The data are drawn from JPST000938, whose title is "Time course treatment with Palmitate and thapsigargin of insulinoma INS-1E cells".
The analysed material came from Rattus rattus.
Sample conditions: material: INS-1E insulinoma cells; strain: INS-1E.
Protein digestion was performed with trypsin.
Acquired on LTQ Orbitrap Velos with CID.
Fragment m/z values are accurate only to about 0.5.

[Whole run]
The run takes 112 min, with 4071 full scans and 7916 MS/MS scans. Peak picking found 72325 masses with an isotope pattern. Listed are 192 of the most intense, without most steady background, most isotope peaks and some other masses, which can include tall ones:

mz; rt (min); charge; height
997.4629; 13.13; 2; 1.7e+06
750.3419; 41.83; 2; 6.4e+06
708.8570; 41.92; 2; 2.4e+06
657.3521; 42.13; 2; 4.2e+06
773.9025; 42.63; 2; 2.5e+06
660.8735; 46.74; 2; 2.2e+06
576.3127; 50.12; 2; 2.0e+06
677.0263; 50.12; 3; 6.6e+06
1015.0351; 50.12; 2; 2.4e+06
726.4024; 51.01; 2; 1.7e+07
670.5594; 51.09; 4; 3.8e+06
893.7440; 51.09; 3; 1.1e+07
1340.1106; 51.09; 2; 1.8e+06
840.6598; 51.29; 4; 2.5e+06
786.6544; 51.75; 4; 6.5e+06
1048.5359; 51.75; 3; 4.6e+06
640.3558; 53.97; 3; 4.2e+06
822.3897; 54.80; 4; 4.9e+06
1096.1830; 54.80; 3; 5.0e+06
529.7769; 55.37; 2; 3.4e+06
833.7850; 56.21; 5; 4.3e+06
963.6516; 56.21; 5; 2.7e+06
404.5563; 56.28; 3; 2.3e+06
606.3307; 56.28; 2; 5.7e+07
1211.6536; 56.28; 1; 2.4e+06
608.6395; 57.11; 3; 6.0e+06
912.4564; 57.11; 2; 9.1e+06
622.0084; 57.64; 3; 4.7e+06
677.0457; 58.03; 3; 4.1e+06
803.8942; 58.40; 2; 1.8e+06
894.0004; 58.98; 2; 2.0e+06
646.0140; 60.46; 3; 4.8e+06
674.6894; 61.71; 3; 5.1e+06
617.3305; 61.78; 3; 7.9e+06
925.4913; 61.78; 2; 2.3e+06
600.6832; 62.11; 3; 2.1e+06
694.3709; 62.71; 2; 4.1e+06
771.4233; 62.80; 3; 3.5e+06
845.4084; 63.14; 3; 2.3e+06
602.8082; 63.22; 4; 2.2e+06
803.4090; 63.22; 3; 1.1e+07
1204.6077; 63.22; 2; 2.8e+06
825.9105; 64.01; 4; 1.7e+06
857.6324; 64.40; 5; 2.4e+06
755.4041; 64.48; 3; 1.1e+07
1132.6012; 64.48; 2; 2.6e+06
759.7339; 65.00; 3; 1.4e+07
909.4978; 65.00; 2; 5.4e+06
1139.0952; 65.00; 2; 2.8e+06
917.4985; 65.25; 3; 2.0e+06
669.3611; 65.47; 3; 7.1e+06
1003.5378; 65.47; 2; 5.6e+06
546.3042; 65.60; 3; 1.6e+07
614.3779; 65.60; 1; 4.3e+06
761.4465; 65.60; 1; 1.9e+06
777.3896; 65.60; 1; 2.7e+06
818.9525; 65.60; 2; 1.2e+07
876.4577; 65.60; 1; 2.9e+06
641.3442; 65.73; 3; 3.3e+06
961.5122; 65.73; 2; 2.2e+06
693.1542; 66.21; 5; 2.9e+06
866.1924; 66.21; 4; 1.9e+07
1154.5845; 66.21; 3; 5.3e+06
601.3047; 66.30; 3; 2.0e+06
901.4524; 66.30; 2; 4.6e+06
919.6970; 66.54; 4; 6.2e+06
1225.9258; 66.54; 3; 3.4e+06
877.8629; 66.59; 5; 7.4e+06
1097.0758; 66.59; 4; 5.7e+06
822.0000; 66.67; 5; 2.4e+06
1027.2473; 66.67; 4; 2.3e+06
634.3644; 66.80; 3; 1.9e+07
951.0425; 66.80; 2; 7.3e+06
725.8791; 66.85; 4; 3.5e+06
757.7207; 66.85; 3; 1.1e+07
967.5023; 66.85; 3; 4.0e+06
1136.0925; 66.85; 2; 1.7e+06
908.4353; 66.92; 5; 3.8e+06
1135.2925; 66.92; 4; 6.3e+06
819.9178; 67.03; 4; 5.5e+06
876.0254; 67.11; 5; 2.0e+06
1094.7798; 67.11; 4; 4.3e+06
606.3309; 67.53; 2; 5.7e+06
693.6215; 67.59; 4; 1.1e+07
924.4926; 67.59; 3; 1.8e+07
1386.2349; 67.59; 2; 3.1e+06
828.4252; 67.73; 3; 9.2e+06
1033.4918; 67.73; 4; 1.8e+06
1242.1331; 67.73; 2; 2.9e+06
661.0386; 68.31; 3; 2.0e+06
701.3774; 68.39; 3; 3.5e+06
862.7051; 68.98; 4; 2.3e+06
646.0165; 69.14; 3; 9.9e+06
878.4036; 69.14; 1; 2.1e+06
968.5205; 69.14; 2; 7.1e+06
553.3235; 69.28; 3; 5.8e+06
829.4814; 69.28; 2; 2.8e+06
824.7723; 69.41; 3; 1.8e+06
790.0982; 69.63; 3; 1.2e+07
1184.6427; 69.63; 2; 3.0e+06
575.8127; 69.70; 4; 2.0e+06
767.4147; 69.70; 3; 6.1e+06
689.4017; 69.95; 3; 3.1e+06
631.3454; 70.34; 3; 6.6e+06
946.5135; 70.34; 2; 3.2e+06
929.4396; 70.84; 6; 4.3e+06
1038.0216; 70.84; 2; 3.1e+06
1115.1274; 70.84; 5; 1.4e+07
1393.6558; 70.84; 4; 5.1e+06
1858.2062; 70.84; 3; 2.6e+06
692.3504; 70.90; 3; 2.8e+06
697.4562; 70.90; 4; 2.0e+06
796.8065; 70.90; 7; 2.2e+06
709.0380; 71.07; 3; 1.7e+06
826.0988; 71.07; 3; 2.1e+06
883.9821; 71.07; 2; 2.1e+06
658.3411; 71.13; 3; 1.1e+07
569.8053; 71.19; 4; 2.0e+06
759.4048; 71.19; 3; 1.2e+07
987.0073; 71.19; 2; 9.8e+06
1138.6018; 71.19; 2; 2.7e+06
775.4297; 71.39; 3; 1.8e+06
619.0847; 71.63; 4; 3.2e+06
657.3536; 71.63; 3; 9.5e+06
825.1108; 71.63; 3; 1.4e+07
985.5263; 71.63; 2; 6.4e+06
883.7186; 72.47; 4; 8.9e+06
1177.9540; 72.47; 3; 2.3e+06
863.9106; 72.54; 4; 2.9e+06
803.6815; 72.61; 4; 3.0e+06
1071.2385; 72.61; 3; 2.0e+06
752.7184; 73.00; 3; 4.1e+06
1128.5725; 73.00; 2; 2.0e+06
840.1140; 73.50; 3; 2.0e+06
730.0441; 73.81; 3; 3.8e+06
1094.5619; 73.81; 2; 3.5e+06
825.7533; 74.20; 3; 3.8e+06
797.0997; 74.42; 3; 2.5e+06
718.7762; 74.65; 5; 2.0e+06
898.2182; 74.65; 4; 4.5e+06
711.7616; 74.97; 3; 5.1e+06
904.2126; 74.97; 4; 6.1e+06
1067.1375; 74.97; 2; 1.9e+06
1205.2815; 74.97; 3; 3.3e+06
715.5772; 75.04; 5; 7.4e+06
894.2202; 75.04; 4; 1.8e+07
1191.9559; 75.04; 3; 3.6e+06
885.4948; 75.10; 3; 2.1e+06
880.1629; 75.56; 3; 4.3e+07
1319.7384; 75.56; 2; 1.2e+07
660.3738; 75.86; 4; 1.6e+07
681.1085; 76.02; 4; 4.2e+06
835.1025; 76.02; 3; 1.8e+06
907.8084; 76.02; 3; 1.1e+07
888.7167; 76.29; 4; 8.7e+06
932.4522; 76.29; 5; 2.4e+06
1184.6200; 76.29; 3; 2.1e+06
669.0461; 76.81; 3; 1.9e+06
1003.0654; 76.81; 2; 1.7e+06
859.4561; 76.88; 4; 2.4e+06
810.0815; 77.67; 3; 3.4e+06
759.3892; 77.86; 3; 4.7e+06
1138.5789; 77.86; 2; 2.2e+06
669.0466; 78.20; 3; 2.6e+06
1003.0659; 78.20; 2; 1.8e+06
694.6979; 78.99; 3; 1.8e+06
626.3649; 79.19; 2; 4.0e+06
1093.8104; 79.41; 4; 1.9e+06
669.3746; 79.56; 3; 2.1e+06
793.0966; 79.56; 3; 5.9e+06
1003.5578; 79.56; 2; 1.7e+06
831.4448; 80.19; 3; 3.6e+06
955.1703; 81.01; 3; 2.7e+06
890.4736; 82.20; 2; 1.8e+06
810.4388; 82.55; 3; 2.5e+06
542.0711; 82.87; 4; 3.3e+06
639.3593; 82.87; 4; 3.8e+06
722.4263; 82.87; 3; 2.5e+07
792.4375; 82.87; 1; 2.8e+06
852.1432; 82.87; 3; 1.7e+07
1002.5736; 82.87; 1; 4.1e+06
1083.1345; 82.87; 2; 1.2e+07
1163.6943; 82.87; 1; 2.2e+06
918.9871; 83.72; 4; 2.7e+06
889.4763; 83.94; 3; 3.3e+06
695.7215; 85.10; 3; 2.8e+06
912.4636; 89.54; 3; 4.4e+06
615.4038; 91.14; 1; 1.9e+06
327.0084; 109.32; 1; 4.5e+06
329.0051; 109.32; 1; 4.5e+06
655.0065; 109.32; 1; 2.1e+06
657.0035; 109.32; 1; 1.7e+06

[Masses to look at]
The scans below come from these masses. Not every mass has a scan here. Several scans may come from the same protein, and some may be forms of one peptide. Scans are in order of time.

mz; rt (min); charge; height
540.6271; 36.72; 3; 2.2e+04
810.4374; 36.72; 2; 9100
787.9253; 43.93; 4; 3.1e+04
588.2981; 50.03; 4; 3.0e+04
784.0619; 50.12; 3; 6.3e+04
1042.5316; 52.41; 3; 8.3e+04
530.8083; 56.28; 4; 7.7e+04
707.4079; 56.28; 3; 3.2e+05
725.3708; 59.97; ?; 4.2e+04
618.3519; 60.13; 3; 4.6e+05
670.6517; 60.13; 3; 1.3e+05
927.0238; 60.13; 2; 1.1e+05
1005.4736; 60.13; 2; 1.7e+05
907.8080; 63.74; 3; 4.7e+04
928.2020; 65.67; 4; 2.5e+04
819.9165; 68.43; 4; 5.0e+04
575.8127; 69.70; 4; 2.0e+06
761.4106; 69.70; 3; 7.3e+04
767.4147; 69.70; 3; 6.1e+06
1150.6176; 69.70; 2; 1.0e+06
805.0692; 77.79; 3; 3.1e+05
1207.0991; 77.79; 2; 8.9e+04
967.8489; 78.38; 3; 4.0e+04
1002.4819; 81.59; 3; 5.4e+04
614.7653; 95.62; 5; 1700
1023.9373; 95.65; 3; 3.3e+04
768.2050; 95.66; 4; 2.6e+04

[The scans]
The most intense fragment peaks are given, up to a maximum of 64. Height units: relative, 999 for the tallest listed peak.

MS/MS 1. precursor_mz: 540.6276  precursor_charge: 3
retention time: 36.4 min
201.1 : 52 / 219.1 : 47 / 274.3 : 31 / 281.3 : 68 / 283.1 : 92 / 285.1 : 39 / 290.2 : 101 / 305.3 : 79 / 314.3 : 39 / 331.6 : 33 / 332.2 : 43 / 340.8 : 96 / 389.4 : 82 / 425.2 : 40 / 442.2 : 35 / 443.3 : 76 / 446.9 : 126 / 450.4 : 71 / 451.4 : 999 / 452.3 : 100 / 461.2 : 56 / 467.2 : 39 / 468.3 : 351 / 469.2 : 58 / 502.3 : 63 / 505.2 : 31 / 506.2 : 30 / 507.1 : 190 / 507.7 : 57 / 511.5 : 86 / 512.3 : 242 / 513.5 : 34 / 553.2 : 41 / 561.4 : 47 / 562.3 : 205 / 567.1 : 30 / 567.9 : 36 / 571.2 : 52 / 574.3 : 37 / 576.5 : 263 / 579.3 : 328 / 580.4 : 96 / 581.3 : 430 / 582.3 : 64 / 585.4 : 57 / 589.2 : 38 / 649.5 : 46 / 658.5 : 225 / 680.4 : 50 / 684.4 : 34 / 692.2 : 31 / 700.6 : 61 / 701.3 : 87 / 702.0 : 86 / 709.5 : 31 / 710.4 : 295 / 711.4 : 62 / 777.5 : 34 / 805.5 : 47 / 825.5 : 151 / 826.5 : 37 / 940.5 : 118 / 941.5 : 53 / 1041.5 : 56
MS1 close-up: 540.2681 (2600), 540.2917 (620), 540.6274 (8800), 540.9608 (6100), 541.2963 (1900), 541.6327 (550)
Interpretation: (+304.21)-YIEDDTQK(+304.21) (confident)
Source protein: Guanine nucleotide exchange factor C9orf72 homolog (C9orf72, Q66HC3, Rattus norvegicus)
Peak annotations:
mz,ion
290.2,y2^2
340.8,y3^2
389.4,y4-18^2
446.9,y5-18^2
451.4,y1
452.3,y1+i
468.3,b1
469.2,b1+i
511.5,y6-18^2
512.3,b6-18^2
561.4,y2-18
562.3,y2-17
576.5,b7-18^2
579.3,y2
580.4,y2+i
581.3,b2
582.3,b2+i
585.4,b7^2
680.4,y3
710.4,b3
711.4,b3+i
777.5,y4-18
825.5,b4
826.5,b4+i
940.5,b5
941.5,b5+i
1041.5,b6

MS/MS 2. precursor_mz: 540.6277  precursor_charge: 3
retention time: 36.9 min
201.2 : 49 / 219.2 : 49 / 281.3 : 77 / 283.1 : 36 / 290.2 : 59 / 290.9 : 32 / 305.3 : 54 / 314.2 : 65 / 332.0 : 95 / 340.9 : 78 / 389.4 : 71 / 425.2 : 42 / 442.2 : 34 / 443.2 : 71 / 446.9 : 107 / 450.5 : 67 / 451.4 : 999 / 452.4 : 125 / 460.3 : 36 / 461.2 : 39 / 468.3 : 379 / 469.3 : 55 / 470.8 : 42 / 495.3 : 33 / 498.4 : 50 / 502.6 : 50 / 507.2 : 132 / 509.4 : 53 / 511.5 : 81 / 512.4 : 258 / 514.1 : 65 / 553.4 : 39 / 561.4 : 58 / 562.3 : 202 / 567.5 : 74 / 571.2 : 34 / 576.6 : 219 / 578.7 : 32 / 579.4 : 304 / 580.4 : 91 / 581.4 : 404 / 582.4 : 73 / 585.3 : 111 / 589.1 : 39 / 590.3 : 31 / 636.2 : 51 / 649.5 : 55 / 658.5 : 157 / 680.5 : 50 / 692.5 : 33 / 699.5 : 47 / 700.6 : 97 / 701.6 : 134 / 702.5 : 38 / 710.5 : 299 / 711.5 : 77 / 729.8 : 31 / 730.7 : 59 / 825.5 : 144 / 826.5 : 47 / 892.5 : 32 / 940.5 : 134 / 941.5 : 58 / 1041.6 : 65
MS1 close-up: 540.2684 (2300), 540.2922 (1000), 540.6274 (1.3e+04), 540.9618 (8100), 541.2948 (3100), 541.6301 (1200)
The same precursor as scan 1 and at about the same time. Recurring here: that scan's b3, b4, b5, b6, b7^2, y1, y2 and y3.
Interpretation: (+304.21)-YIEDDTQK(+304.21) (confident)
Source protein: Guanine nucleotide exchange factor C9orf72 homolog (C9orf72, Q66HC3, Rattus norvegicus)
Peak annotations:
mz,ion
446.9,y5-18^2
451.4,y1
452.4,y1+i
468.3,b1
469.3,b1+i
470.8,b5^2
511.5,y6-18^2
512.4,b6-18^2
553.4,a2
561.4,y2-18
562.3,y2-17
576.6,b7-18^2 or y7^2
579.4,y2
580.4,y2+i
581.4,b2
582.4,b2+i
585.3,b7^2
680.5,y3
692.5,b3-18
710.5,b3
711.5,b3+i
825.5,b4
826.5,b4+i
892.5,y5-18
940.5,b5
941.5,b5+i
1041.6,b6

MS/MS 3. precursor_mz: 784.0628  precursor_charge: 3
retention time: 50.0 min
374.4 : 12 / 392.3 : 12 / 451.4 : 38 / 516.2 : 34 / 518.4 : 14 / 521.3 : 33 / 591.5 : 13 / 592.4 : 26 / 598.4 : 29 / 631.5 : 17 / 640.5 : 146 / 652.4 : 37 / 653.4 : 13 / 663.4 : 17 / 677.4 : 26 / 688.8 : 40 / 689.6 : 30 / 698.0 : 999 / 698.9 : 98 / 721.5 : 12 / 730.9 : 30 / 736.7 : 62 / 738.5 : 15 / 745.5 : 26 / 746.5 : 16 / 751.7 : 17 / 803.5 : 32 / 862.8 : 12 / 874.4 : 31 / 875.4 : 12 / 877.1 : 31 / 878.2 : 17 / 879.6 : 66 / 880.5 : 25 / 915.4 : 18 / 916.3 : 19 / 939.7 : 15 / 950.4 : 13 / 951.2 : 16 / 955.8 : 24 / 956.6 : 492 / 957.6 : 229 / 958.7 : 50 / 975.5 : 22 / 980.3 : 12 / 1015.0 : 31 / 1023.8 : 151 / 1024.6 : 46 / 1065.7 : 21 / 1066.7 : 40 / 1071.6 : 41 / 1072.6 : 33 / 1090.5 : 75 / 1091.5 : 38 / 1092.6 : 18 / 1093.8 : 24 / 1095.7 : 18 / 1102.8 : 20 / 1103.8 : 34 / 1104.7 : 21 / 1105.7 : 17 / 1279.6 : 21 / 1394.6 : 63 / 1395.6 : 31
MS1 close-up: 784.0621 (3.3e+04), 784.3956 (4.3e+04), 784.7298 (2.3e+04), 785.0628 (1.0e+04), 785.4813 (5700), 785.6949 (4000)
Interpretation: (+304.21)-SEAATDREDDPNFFK(+304.21) (confident)
Source protein: Glutamate dehydrogenase 1, mitochondrial (Glud1, P10860, Rattus norvegicus)
Peak annotations:
mz,ion
392.3,b1
451.4,y1
521.3,b2
592.4,b3
598.4,y2
640.5,b9^2
663.4,b4
688.8,b10-18^2
698.0,b10^2
745.5,y3
803.5,b12^2
877.1,b13^2
879.6,b6
880.5,b6+i
956.6,y5
957.6,y5+i
1071.6,y6
1072.6,y6+i
1279.6,b9
1394.6,b10
1395.6,b10+i

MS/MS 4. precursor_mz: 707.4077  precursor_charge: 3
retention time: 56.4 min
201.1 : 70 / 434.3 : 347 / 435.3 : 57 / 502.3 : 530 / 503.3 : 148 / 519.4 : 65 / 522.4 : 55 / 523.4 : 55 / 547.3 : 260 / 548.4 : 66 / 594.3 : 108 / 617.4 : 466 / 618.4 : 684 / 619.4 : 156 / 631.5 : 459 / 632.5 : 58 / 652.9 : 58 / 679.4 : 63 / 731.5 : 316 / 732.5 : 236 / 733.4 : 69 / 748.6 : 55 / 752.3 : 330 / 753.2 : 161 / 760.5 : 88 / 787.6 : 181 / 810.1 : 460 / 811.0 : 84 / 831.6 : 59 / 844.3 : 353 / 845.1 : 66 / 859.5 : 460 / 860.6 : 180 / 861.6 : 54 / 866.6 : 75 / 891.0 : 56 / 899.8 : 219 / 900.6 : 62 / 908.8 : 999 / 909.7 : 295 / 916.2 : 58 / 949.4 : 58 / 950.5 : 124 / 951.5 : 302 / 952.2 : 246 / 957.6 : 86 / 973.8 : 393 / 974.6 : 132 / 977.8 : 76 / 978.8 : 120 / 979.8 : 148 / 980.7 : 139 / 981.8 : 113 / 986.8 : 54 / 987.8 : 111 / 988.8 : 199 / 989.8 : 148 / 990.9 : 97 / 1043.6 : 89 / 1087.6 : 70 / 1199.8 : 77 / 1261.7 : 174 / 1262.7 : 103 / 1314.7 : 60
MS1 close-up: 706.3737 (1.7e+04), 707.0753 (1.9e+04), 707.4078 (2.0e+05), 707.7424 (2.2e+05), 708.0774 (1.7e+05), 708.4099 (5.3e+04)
Interpretation: (+304.21)-ELALQPK(+304.21)DDIVDR (confident)
Source protein: Glycine--tRNA ligase (Gars1, Q5I0G4, Rattus norvegicus)
Peak annotations:
mz,ion
434.3,b1
435.3,b1+i
502.3,y4
503.3,y4+i
519.4,a2
547.3,b2
548.4,b2+i
617.4,y5
618.4,b3
619.4,b3+i
631.5,y8^2
731.5,b4
752.3,y10^2 or b8^2
787.6,y11^2
810.1,b9^2
831.6,a5
844.3,y12^2
859.5,b5
860.6,b5+i
866.6,b10^2
916.2,b11^2
973.8,b12^2
1261.7,y8
1262.7,y8+i

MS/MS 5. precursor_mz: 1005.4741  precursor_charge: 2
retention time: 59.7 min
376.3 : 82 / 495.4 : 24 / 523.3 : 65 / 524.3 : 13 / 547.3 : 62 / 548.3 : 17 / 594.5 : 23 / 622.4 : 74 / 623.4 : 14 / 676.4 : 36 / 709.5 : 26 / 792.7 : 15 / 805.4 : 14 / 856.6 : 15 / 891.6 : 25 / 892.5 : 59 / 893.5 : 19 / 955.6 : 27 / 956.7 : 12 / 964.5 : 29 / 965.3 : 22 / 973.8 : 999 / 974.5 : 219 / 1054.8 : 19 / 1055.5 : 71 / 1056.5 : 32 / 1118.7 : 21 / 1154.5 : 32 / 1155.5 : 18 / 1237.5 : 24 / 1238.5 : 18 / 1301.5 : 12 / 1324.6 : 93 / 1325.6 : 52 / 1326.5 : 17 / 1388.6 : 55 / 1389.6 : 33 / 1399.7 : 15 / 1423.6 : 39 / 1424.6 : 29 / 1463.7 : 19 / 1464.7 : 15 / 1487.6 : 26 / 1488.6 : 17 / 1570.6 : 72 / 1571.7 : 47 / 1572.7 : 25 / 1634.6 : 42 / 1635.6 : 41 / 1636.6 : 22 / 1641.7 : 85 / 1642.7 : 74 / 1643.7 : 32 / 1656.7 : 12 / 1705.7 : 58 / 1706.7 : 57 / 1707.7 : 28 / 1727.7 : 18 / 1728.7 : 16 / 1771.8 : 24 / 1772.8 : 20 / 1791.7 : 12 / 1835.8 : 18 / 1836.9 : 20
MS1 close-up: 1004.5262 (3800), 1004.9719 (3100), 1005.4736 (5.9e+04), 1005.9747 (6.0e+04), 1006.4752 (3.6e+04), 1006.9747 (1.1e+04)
Interpretation: (+304.21)-AFVSM(+15.99)VYSEEGAEDR (confident)
Source protein: Structural maintenance of chromosomes protein 1A (Smc1a, Q9Z1M9, Rattus norvegicus)
Peak annotations:
mz,ion
376.3,b1
495.4,a2
523.3,b2
524.3,b2+i
547.3,y5
548.3,y5+i
594.5,a3
622.4,b3
623.4,b3+i
676.4,y6
709.5,b4
892.5,y8
893.5,y8+i
955.6,b6
956.7,b6+i
1055.5,y9
1056.5,y9+i
1118.7,b7
1154.5,y10
1155.5,y10+i
1388.6,y12
1389.6,y12+i
1487.6,y13
1488.6,y13+i
1634.6,y14
1635.6,y14+i
1835.8,b14
1836.9,b14+i

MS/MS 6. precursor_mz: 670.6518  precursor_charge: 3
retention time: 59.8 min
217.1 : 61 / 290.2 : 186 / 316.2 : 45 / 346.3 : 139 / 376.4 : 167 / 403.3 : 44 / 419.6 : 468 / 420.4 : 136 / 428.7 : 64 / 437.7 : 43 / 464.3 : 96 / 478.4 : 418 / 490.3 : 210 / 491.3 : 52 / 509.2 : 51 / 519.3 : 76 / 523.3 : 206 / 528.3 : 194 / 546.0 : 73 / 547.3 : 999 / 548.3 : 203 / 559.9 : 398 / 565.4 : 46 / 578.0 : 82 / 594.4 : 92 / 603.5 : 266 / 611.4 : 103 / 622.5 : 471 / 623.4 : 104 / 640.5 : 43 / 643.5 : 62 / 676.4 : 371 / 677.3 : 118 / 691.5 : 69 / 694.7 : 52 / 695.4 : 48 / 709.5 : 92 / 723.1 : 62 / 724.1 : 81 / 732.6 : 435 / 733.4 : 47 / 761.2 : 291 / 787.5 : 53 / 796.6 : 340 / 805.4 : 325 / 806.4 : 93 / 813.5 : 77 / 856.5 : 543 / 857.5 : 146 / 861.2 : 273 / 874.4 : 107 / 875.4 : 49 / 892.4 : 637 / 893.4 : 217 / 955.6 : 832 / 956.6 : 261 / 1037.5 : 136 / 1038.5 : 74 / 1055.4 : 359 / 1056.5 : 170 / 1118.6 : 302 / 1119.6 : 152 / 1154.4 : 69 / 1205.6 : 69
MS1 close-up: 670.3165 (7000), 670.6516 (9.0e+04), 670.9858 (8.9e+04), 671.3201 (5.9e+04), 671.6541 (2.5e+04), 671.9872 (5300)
Same neutral mass as scan 5, at another charge and at about the same time. The peaks in common include that scan's b4, b6, b7, y5, y6, y8, y9 and y10.
Interpretation: (+304.21)-AFVSM(+15.99)VYSEEGAEDR (confident)
Source protein: Structural maintenance of chromosomes protein 1A (Smc1a, Q9Z1M9, Rattus norvegicus)
Peak annotations:
mz,ion
290.2,y2
376.4,b1
403.3,y7^2
437.7,y8-18^2
478.4,b6^2
490.3,y4
491.3,y4+i
519.3,y9-18^2
523.3,b2
528.3,y9^2
547.3,y5
548.3,y5+i
559.9,b7^2
578.0,y10^2
594.4,a3 or b8-18^2
603.5,b8^2
622.5,b3
623.4,b3+i
676.4,y6
677.3,y6+i
691.5,b4-18
709.5,b4
732.6,b10^2
761.2,b11^2
796.6,b12^2
805.4,y7
806.4,y7+i
856.5,b5
857.5,b5+i
861.2,b13^2
874.4,y8-18
892.4,y8
893.4,y8+i
955.6,b6
956.6,b6+i
1037.5,y9-18
1055.4,y9
1056.5,y9+i
1118.6,b7
1119.6,b7+i
1154.4,y10
1205.6,b8

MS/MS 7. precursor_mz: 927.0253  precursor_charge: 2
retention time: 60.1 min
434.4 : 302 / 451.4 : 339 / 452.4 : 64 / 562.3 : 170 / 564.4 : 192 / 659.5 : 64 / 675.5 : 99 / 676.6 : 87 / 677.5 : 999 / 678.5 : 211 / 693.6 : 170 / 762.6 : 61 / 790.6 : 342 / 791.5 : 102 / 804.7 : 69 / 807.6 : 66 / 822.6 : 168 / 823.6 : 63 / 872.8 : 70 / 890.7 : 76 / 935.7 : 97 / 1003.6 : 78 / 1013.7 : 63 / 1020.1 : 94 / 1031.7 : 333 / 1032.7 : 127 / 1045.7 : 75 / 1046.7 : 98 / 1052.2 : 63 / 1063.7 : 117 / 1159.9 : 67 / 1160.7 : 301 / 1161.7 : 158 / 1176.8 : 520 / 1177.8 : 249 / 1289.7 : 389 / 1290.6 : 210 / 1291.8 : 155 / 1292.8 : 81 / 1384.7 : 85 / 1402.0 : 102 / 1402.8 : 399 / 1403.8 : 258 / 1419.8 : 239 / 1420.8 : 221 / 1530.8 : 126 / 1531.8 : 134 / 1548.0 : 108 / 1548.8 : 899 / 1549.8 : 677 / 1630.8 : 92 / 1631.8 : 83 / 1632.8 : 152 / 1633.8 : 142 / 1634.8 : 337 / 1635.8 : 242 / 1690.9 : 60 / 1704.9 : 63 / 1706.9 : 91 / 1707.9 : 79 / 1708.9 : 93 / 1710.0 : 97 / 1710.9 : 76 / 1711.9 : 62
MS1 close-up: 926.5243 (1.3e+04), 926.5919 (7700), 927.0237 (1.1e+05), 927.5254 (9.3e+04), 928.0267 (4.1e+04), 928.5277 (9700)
Interpretation: (+304.21)-EQDLQLEELK(+304.21) (confident)
Source protein: General vesicular transport factor p115 (Uso1, P41542, Rattus norvegicus)
Peak annotations:
mz,ion
434.4,b1
451.4,y1
452.4,y1+i
562.3,b2
564.4,y2
659.5,b3-18
675.5,y3-18
677.5,b3
678.5,b3+i
693.6,y3
762.6,a4
790.6,b4
791.5,b4+i
822.6,y4
823.6,y4+i
890.7,a5
935.7,y5
1003.6,a6
1013.7,b6-18
1031.7,b6
1032.7,b6+i
1045.7,y6-18
1046.7,y6-17
1063.7,y6
1160.7,b7
1161.7,b7+i
1176.8,y7
1177.8,y7+i
1289.7,b8
1290.6,b8+i
1291.8,y8
1292.8,y8+i
1384.7,b9-18
1402.8,b9
1403.8,b9+i
1419.8,y9
1420.8,y9+i

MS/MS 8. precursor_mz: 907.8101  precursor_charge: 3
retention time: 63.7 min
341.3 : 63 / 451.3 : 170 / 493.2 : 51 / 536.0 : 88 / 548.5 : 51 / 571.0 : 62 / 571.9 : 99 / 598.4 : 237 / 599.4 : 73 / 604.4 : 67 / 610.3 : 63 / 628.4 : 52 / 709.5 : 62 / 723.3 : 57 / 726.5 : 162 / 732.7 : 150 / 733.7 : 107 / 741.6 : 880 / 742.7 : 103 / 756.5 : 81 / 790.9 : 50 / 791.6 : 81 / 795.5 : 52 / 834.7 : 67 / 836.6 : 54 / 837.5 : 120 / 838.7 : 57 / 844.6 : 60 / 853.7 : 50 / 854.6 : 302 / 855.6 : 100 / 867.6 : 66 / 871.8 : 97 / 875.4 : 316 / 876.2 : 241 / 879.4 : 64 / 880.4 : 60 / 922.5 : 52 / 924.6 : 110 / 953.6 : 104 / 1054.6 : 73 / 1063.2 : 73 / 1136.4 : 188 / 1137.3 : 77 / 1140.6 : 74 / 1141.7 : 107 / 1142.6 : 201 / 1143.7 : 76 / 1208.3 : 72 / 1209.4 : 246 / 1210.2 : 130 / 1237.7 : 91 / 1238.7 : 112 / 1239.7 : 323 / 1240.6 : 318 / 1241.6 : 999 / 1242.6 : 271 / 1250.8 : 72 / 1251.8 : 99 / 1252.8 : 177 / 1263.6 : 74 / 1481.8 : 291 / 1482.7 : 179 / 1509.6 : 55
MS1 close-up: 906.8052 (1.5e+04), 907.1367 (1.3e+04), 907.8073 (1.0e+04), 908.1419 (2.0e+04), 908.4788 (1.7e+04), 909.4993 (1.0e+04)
Interpretation: not identified

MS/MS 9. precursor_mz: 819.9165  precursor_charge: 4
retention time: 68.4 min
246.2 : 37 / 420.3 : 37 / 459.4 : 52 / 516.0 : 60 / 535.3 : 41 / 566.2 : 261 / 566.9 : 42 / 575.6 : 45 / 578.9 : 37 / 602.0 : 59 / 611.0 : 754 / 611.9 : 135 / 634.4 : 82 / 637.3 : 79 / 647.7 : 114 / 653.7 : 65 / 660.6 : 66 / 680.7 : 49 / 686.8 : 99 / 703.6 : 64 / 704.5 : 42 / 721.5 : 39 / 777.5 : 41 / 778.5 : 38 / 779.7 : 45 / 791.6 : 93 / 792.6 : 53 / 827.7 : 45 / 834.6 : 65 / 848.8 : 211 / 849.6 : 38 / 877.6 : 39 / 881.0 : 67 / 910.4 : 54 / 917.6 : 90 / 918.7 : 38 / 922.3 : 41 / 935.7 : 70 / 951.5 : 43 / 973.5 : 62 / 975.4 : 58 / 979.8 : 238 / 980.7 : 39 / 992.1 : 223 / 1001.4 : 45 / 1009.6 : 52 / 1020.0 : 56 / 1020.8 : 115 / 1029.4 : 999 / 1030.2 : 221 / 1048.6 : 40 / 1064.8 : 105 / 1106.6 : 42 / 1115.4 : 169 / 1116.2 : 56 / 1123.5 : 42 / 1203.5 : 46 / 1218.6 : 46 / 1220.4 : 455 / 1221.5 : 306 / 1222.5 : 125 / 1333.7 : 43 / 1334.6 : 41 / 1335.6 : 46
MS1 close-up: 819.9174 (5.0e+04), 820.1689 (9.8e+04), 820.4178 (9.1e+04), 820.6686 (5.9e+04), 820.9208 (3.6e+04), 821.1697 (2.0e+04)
Interpretation: (+304.21)-TEVSLTLTNK(+304.21)FDVPGDENAEM(+15.99)DAR (confident)
Source protein: IQ motif containing GTPase activating protein 1 (Iqgap1, A0A8I6AJK7, Rattus norvegicus)
Peak annotations:
mz,ion
246.2,y2
535.3,b2
611.0,y11^2
634.4,b3
637.3,y5
660.6,y12^2
721.5,b4
791.6,y14^2
834.6,b5
848.8,b10^2
917.6,b6-18
918.7,b6-18+i
935.7,b6
951.5,y8
979.8,b12^2
1029.4,b13^2
1064.8,y16^2
1115.4,y17^2
1123.5,y10
1203.5,y11-17
1220.4,y11
1221.5,y11+i

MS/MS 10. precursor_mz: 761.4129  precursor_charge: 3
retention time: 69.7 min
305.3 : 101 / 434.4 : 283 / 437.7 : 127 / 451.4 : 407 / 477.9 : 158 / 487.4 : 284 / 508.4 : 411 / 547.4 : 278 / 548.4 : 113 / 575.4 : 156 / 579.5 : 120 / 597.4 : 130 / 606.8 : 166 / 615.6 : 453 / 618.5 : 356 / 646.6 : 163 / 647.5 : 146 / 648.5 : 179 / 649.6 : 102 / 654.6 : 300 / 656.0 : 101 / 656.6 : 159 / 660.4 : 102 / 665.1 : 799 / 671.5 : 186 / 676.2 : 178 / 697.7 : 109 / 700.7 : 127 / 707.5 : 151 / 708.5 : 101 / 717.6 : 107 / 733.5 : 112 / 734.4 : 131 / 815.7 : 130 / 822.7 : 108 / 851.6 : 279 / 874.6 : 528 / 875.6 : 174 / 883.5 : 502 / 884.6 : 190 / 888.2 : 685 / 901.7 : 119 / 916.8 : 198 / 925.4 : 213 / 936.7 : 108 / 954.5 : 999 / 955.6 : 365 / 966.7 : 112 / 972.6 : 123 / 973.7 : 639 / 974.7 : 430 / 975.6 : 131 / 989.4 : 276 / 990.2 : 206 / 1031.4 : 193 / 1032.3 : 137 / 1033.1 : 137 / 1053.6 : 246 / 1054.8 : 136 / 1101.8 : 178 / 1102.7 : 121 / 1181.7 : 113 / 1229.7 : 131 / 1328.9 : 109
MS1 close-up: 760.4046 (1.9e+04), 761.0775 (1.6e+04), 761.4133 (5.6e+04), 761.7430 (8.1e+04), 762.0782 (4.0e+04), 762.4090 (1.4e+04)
Interpretation: (+304.21)-ELAQQVQQVAD(-18.01)DYGK(+304.21) (tentative); else (+304.21)-ELAQQVQQVADD(-18.01)YGK(+304.21) (tentative)
Source protein: RNA helicase (Ddx17, A6HSS3, Rattus norvegicus)
Peak annotations (first sequence):
mz,ion
434.4,b1
451.4,y1
477.9,y6^2
508.4,y2
547.4,b2
548.4,b2+i
615.6,b8^2
618.5,b3
646.6,y9-18^2
665.1,b9^2
671.5,y3
700.7,b10^2
874.6,b5
875.6,b5+i
883.5,y5
884.6,y5+i
888.2,b13^2
925.4,y14^2
954.5,y6
955.6,y6+i
973.7,b6
974.7,b6+i
1053.6,y7
1054.8,y7+i
1101.8,b7
1102.7,b7+i
1181.7,y8
1229.7,b8
1328.9,b9

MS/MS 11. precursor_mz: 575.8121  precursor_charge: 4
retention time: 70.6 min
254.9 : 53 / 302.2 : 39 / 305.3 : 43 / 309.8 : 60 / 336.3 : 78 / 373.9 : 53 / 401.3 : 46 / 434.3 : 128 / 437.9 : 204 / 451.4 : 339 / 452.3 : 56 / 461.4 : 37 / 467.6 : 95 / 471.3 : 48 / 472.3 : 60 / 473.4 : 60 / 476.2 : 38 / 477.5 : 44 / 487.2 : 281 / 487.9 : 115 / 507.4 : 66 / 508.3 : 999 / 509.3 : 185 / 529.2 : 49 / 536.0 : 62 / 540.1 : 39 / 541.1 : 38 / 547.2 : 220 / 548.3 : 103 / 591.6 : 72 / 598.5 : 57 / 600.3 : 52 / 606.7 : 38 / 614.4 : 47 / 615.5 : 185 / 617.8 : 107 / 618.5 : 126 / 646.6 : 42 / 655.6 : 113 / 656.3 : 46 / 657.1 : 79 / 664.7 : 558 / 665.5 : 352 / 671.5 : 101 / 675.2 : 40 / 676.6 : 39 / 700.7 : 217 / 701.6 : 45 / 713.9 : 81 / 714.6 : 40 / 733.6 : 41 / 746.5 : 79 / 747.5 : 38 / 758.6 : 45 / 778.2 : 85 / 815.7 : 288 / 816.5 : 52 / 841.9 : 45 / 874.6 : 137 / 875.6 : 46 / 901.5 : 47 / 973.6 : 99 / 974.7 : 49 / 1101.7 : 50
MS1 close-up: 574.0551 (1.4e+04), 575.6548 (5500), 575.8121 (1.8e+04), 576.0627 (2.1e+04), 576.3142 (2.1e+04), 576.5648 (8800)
Interpretation: (+304.21)-ELAQQVQQVADDYGK(+304.21) (confident)
Source protein: RNA helicase (Ddx17, A6HSS3, Rattus norvegicus)
Peak annotations:
mz,ion
434.3,b1
437.9,b5^2
451.4,y1
452.3,y1+i
508.3,y2
509.3,y2+i
615.5,b8^2
618.5,b3
655.6,y9-18^2
664.7,y9^2
671.5,y3
700.7,b10^2
713.9,y10^2
746.5,b4
747.5,b4+i
778.2,y11^2
815.7,b12^2
874.6,b5
875.6,b5+i
901.5,y5
973.6,b6
974.7,b6+i
1101.7,b7

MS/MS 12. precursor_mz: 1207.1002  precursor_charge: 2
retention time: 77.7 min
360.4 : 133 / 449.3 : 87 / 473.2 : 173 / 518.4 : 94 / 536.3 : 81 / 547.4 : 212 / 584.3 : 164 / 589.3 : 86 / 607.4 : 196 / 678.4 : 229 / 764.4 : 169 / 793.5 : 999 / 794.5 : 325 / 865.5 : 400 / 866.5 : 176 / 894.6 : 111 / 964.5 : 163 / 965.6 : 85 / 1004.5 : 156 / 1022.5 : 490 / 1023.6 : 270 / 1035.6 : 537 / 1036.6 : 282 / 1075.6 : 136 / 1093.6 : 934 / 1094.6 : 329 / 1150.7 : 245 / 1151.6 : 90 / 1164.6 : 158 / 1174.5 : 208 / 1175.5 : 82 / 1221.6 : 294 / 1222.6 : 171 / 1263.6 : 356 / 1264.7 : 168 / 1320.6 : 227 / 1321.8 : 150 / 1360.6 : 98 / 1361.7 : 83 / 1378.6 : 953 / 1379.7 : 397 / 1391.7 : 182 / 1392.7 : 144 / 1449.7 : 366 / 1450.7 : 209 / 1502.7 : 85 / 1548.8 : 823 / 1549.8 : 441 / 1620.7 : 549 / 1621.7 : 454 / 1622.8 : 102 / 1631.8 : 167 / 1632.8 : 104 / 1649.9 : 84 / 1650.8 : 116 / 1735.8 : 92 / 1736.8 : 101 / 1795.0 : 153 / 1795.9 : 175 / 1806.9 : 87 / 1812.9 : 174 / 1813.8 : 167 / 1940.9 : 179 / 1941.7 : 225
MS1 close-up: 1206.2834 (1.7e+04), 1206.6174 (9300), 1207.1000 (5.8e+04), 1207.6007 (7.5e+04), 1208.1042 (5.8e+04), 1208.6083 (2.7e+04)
Interpretation: (+304.21)-SGSAADTQAVADAVTYQLGFH (confident)
Source protein: Proteasome subunit beta type-6 (Psmb6, P28073, Rattus norvegicus)
Peak annotations:
mz,ion
449.3,b2
473.2,y4
518.4,b3-18
536.3,b3
584.3,y5-17
589.3,b4-18
607.4,b4
678.4,b5
764.4,y6
793.5,b6
794.5,b6+i
865.5,y7
866.5,y7+i
894.6,b7
964.5,y8
965.6,y8+i
1004.5,b8-18
1022.5,b8
1023.6,b8+i
1035.6,y9
1036.6,y9+i
1075.6,b9-18
1093.6,b9
1094.6,b9+i
1150.7,y10
1151.6,y10+i
1164.6,a10
1221.6,y11
1222.6,y11+i
1263.6,b11
1264.7,b11+i
1320.6,y12
1321.8,y12+i
1360.6,b12-18
1361.7,b12-18+i
1378.6,b12
1379.7,b12+i
1391.7,y13
1392.7,y13+i
1449.7,b13
1450.7,b13+i
1502.7,y14-17
1548.8,b14
1549.8,b14+i
1620.7,y15
1621.7,y15+i
1631.8,b15-18
1649.9,b15
1735.8,y16
1736.8,y16+i
1806.9,y17
1812.9,b16
1813.8,b16+i
1940.9,b17
1941.7,b17+i

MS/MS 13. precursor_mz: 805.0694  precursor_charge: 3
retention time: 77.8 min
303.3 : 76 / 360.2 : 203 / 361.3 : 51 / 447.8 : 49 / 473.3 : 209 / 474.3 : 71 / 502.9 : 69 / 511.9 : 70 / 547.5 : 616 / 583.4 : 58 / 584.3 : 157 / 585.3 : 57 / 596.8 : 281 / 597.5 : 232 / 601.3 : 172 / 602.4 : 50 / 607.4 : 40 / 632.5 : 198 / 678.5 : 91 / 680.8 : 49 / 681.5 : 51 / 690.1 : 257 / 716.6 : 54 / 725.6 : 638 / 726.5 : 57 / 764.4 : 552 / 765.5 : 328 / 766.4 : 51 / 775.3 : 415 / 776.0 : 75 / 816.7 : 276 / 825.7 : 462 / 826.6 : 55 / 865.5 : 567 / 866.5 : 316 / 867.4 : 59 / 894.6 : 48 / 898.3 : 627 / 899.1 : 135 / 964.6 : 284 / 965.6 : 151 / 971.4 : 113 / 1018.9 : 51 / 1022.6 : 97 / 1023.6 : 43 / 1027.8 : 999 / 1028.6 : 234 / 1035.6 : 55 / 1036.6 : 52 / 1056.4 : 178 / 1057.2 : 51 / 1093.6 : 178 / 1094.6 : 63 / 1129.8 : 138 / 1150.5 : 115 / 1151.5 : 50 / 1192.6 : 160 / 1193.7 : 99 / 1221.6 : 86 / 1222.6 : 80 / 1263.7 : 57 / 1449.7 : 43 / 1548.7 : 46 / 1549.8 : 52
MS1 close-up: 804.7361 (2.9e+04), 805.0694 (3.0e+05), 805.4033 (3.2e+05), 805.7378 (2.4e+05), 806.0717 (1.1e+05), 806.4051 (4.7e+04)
The same neutral mass as scan 12, at another charge and at about the same time. Shared peaks include scan 12's b14, y4, y6, y7, y8, y9, y10 and y11.
Interpretation: (+304.21)-SGSAADTQAVADAVTYQLGFH (confident)
Source protein: Proteasome subunit beta type-6 (Psmb6, P28073, Rattus norvegicus)
Peak annotations:
mz,ion
303.3,y2
360.2,y3
361.3,y3+i
447.8,b7^2
473.3,y4
474.3,y4+i
547.5,b9^2
583.4,y5-18
584.3,y5-17
585.3,y5-17+i
596.8,b10^2
601.3,y5
607.4,b4
632.5,b11^2
678.5,b5
680.8,b12-18^2
690.1,b12^2
716.6,b13-18^2
725.6,b13^2
764.4,y6
765.5,y6+i
775.3,b14^2
816.7,b15-18^2
825.7,b15^2
865.5,y7
866.5,y7+i
894.6,b7
898.3,b16-18^2
964.6,y8
965.6,y8+i
971.4,b17^2
1022.6,b8
1023.6,b8+i
1027.8,b18^2
1035.6,y9
1056.4,b19^2
1093.6,b9
1094.6,b9+i
1129.8,b20^2
1150.5,y10
1151.5,y10+i
1192.6,b10
1193.7,b10+i
1221.6,y11
1222.6,y11+i
1263.7,b11
1449.7,b13
1548.7,b14
1549.8,b14+i

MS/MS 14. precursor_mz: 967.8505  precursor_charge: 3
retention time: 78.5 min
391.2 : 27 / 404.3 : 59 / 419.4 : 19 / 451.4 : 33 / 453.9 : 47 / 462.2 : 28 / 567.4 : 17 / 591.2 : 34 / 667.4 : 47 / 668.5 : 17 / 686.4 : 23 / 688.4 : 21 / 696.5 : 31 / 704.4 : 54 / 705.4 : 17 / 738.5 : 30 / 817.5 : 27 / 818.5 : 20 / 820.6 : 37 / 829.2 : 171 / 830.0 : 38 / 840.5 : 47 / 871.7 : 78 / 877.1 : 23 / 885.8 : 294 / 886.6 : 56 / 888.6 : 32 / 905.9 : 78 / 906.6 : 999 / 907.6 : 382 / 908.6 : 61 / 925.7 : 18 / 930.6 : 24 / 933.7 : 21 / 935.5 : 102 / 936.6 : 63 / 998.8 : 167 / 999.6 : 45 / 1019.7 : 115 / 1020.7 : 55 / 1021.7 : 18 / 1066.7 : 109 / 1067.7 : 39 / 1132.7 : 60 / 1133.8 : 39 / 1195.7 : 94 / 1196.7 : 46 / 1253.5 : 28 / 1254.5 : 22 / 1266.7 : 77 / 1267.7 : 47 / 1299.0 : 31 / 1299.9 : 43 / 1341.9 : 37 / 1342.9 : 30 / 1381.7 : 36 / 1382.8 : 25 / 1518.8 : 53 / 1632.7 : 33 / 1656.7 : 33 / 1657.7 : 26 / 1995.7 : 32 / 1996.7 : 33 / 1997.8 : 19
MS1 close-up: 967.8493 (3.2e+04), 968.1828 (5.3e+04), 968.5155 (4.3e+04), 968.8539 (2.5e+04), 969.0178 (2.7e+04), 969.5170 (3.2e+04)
Interpretation: (+304.21)-VYEGSILEADC(+57.02)DILIPAASEK(+304.21) (confident)
Source protein: Glutamate dehydrogenase 1, mitochondrial (Glud1, P10860, Rattus norvegicus)
Peak annotations:
mz,ion
404.3,b1
451.4,y1
453.9,y6^2
567.4,b2
667.4,y3
696.5,b3
738.5,y4
829.2,b12^2
840.5,b5
885.8,b13^2
888.6,y6-18
906.6,y6
907.6,y6+i
935.5,b6-18
936.6,b6-18+i
998.8,b15^2
1019.7,y7
1020.7,y7+i
1066.7,b7
1067.7,b7+i
1132.7,y8
1133.8,y8+i
1195.7,b8
1196.7,b8+i
1266.7,b9
1267.7,b9+i
1381.7,b10
1382.8,b10+i
1656.7,b12
1657.7,b12+i

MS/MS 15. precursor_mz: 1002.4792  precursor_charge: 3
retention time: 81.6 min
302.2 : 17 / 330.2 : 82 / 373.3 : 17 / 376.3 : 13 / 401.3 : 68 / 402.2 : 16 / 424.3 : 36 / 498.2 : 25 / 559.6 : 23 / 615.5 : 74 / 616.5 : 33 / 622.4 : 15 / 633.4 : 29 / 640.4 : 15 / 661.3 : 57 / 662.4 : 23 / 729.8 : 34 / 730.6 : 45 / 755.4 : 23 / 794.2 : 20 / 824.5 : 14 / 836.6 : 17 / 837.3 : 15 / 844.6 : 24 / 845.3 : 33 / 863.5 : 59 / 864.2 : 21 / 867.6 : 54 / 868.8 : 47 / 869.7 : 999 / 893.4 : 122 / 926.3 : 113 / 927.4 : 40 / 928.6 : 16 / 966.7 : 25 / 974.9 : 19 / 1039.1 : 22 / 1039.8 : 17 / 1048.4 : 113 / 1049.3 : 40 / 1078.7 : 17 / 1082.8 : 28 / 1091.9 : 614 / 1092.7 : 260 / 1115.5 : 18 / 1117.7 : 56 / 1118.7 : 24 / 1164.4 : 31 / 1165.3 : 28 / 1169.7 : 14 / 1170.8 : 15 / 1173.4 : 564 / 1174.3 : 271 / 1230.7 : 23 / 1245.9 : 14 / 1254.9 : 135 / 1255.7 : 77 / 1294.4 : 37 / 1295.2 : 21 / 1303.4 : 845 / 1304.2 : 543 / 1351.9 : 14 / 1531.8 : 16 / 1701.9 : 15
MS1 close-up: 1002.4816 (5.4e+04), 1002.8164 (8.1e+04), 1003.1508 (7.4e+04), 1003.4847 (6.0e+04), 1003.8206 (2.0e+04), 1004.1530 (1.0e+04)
Interpretation: unassigned

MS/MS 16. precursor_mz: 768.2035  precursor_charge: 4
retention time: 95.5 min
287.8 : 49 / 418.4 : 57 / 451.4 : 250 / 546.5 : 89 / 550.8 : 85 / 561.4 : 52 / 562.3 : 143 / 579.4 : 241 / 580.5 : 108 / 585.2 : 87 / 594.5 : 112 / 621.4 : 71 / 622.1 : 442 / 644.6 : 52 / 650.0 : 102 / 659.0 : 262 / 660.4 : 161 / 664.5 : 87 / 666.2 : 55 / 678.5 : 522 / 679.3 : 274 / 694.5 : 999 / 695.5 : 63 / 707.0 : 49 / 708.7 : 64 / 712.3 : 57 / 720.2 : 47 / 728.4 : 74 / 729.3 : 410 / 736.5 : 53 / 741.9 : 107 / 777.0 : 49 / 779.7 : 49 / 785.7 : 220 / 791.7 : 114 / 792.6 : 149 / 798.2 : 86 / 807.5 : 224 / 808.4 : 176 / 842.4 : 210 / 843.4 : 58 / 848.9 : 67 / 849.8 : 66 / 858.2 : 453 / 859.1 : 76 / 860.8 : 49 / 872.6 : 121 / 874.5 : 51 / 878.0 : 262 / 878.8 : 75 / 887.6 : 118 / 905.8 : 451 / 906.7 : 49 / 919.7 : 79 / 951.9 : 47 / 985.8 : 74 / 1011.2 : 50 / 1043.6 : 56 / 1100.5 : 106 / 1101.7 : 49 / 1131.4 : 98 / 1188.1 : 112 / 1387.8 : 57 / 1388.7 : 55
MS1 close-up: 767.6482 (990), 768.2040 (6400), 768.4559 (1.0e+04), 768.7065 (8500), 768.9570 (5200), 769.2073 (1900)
Interpretation: (+304.21)-LQNPDLDSEALLTLPLLQLVQK(+304.21) (confident)
Source protein: Fatty-acid amide hydrolase 1 (Faah, P97612, Rattus norvegicus)
Peak annotations:
mz,ion
418.4,b1
451.4,y1
546.5,b2
561.4,y2-18
579.4,y2
580.5,y2+i
594.5,b8^2
622.1,y8^2
659.0,b9^2
660.4,b3
678.5,y3
694.5,b10^2
729.3,y10^2
741.9,b11-18^2
785.7,y11^2
791.7,y4
807.5,b12^2
842.4,y12^2
858.2,b13^2
872.6,b5
878.0,y13^2
905.8,b14-18^2
919.7,y5
1131.4,b18-18^2
1387.8,b10
1388.7,b10+i

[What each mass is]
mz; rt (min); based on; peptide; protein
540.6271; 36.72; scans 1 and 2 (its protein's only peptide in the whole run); (+304.21)-YIEDDTQK(+304.21); C9orf72 (rests on one peptide)
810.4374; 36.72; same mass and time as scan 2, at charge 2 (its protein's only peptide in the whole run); (+304.21)-YIEDDTQK(+304.21); C9orf72 (rests on one peptide)
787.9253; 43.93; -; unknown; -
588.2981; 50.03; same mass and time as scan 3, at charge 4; (+304.21)-SEAATDREDDPNFFK(+304.21); Glud1
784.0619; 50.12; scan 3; (+304.21)-SEAATDREDDPNFFK(+304.21); Glud1
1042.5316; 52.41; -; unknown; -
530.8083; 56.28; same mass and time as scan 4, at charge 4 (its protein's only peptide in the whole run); (+304.21)-ELALQPK(+304.21)DDIVDR; Gars1 (rests on one peptide)
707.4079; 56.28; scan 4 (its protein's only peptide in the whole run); (+304.21)-ELALQPK(+304.21)DDIVDR; Gars1 (rests on one peptide)
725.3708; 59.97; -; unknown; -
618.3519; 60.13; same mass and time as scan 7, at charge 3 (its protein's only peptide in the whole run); (+304.21)-EQDLQLEELK(+304.21); Uso1 (rests on one peptide)
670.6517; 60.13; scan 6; (+304.21)-AFVSM(+15.99)VYSEEGAEDR; Smc1a
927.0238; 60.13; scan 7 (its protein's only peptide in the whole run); (+304.21)-EQDLQLEELK(+304.21); Uso1 (rests on one peptide)
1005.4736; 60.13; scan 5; (+304.21)-AFVSM(+15.99)VYSEEGAEDR; Smc1a
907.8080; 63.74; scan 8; unknown; -
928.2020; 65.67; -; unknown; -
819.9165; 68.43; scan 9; (+304.21)-TEVSLTLTNK(+304.21)FDVPGDENAEM(+15.99)DAR; Iqgap1
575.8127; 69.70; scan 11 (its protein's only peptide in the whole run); (+304.21)-ELAQQVQQVADDYGK(+304.21); Ddx17 (rests on one peptide)
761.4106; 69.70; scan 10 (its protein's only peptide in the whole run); (+304.21)-ELAQQVQQVAD(-18.01)DYGK(+304.21) (site uncertain); Ddx17 (rests on one peptide)
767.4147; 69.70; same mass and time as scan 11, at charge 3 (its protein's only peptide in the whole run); (+304.21)-ELAQQVQQVADDYGK(+304.21); Ddx17 (rests on one peptide)
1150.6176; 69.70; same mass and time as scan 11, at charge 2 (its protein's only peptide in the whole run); (+304.21)-ELAQQVQQVADDYGK(+304.21); Ddx17 (rests on one peptide)
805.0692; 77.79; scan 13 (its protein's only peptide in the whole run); (+304.21)-SGSAADTQAVADAVTYQLGFH; Psmb6 (rests on one peptide)
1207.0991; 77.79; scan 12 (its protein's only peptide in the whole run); (+304.21)-SGSAADTQAVADAVTYQLGFH; Psmb6 (rests on one peptide)
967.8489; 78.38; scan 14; (+304.21)-VYEGSILEADC(+57.02)DILIPAASEK(+304.21); Glud1
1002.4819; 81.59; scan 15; unknown; -
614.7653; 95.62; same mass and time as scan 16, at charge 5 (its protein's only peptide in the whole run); (+304.21)-LQNPDLDSEALLTLPLLQLVQK(+304.21); Faah (rests on one peptide)
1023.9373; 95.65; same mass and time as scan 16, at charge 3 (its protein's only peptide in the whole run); (+304.21)-LQNPDLDSEALLTLPLLQLVQK(+304.21); Faah (rests on one peptide)
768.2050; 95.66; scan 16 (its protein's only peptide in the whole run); (+304.21)-LQNPDLDSEALLTLPLLQLVQK(+304.21); Faah (rests on one peptide)

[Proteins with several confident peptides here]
- Scans 3 and 14: 2 peptides of Glutamate dehydrogenase 1, mitochondrial (Glud1, P10860, Rattus norvegicus). These scans cover residues 54-68 and 366-386 of its 558 residues.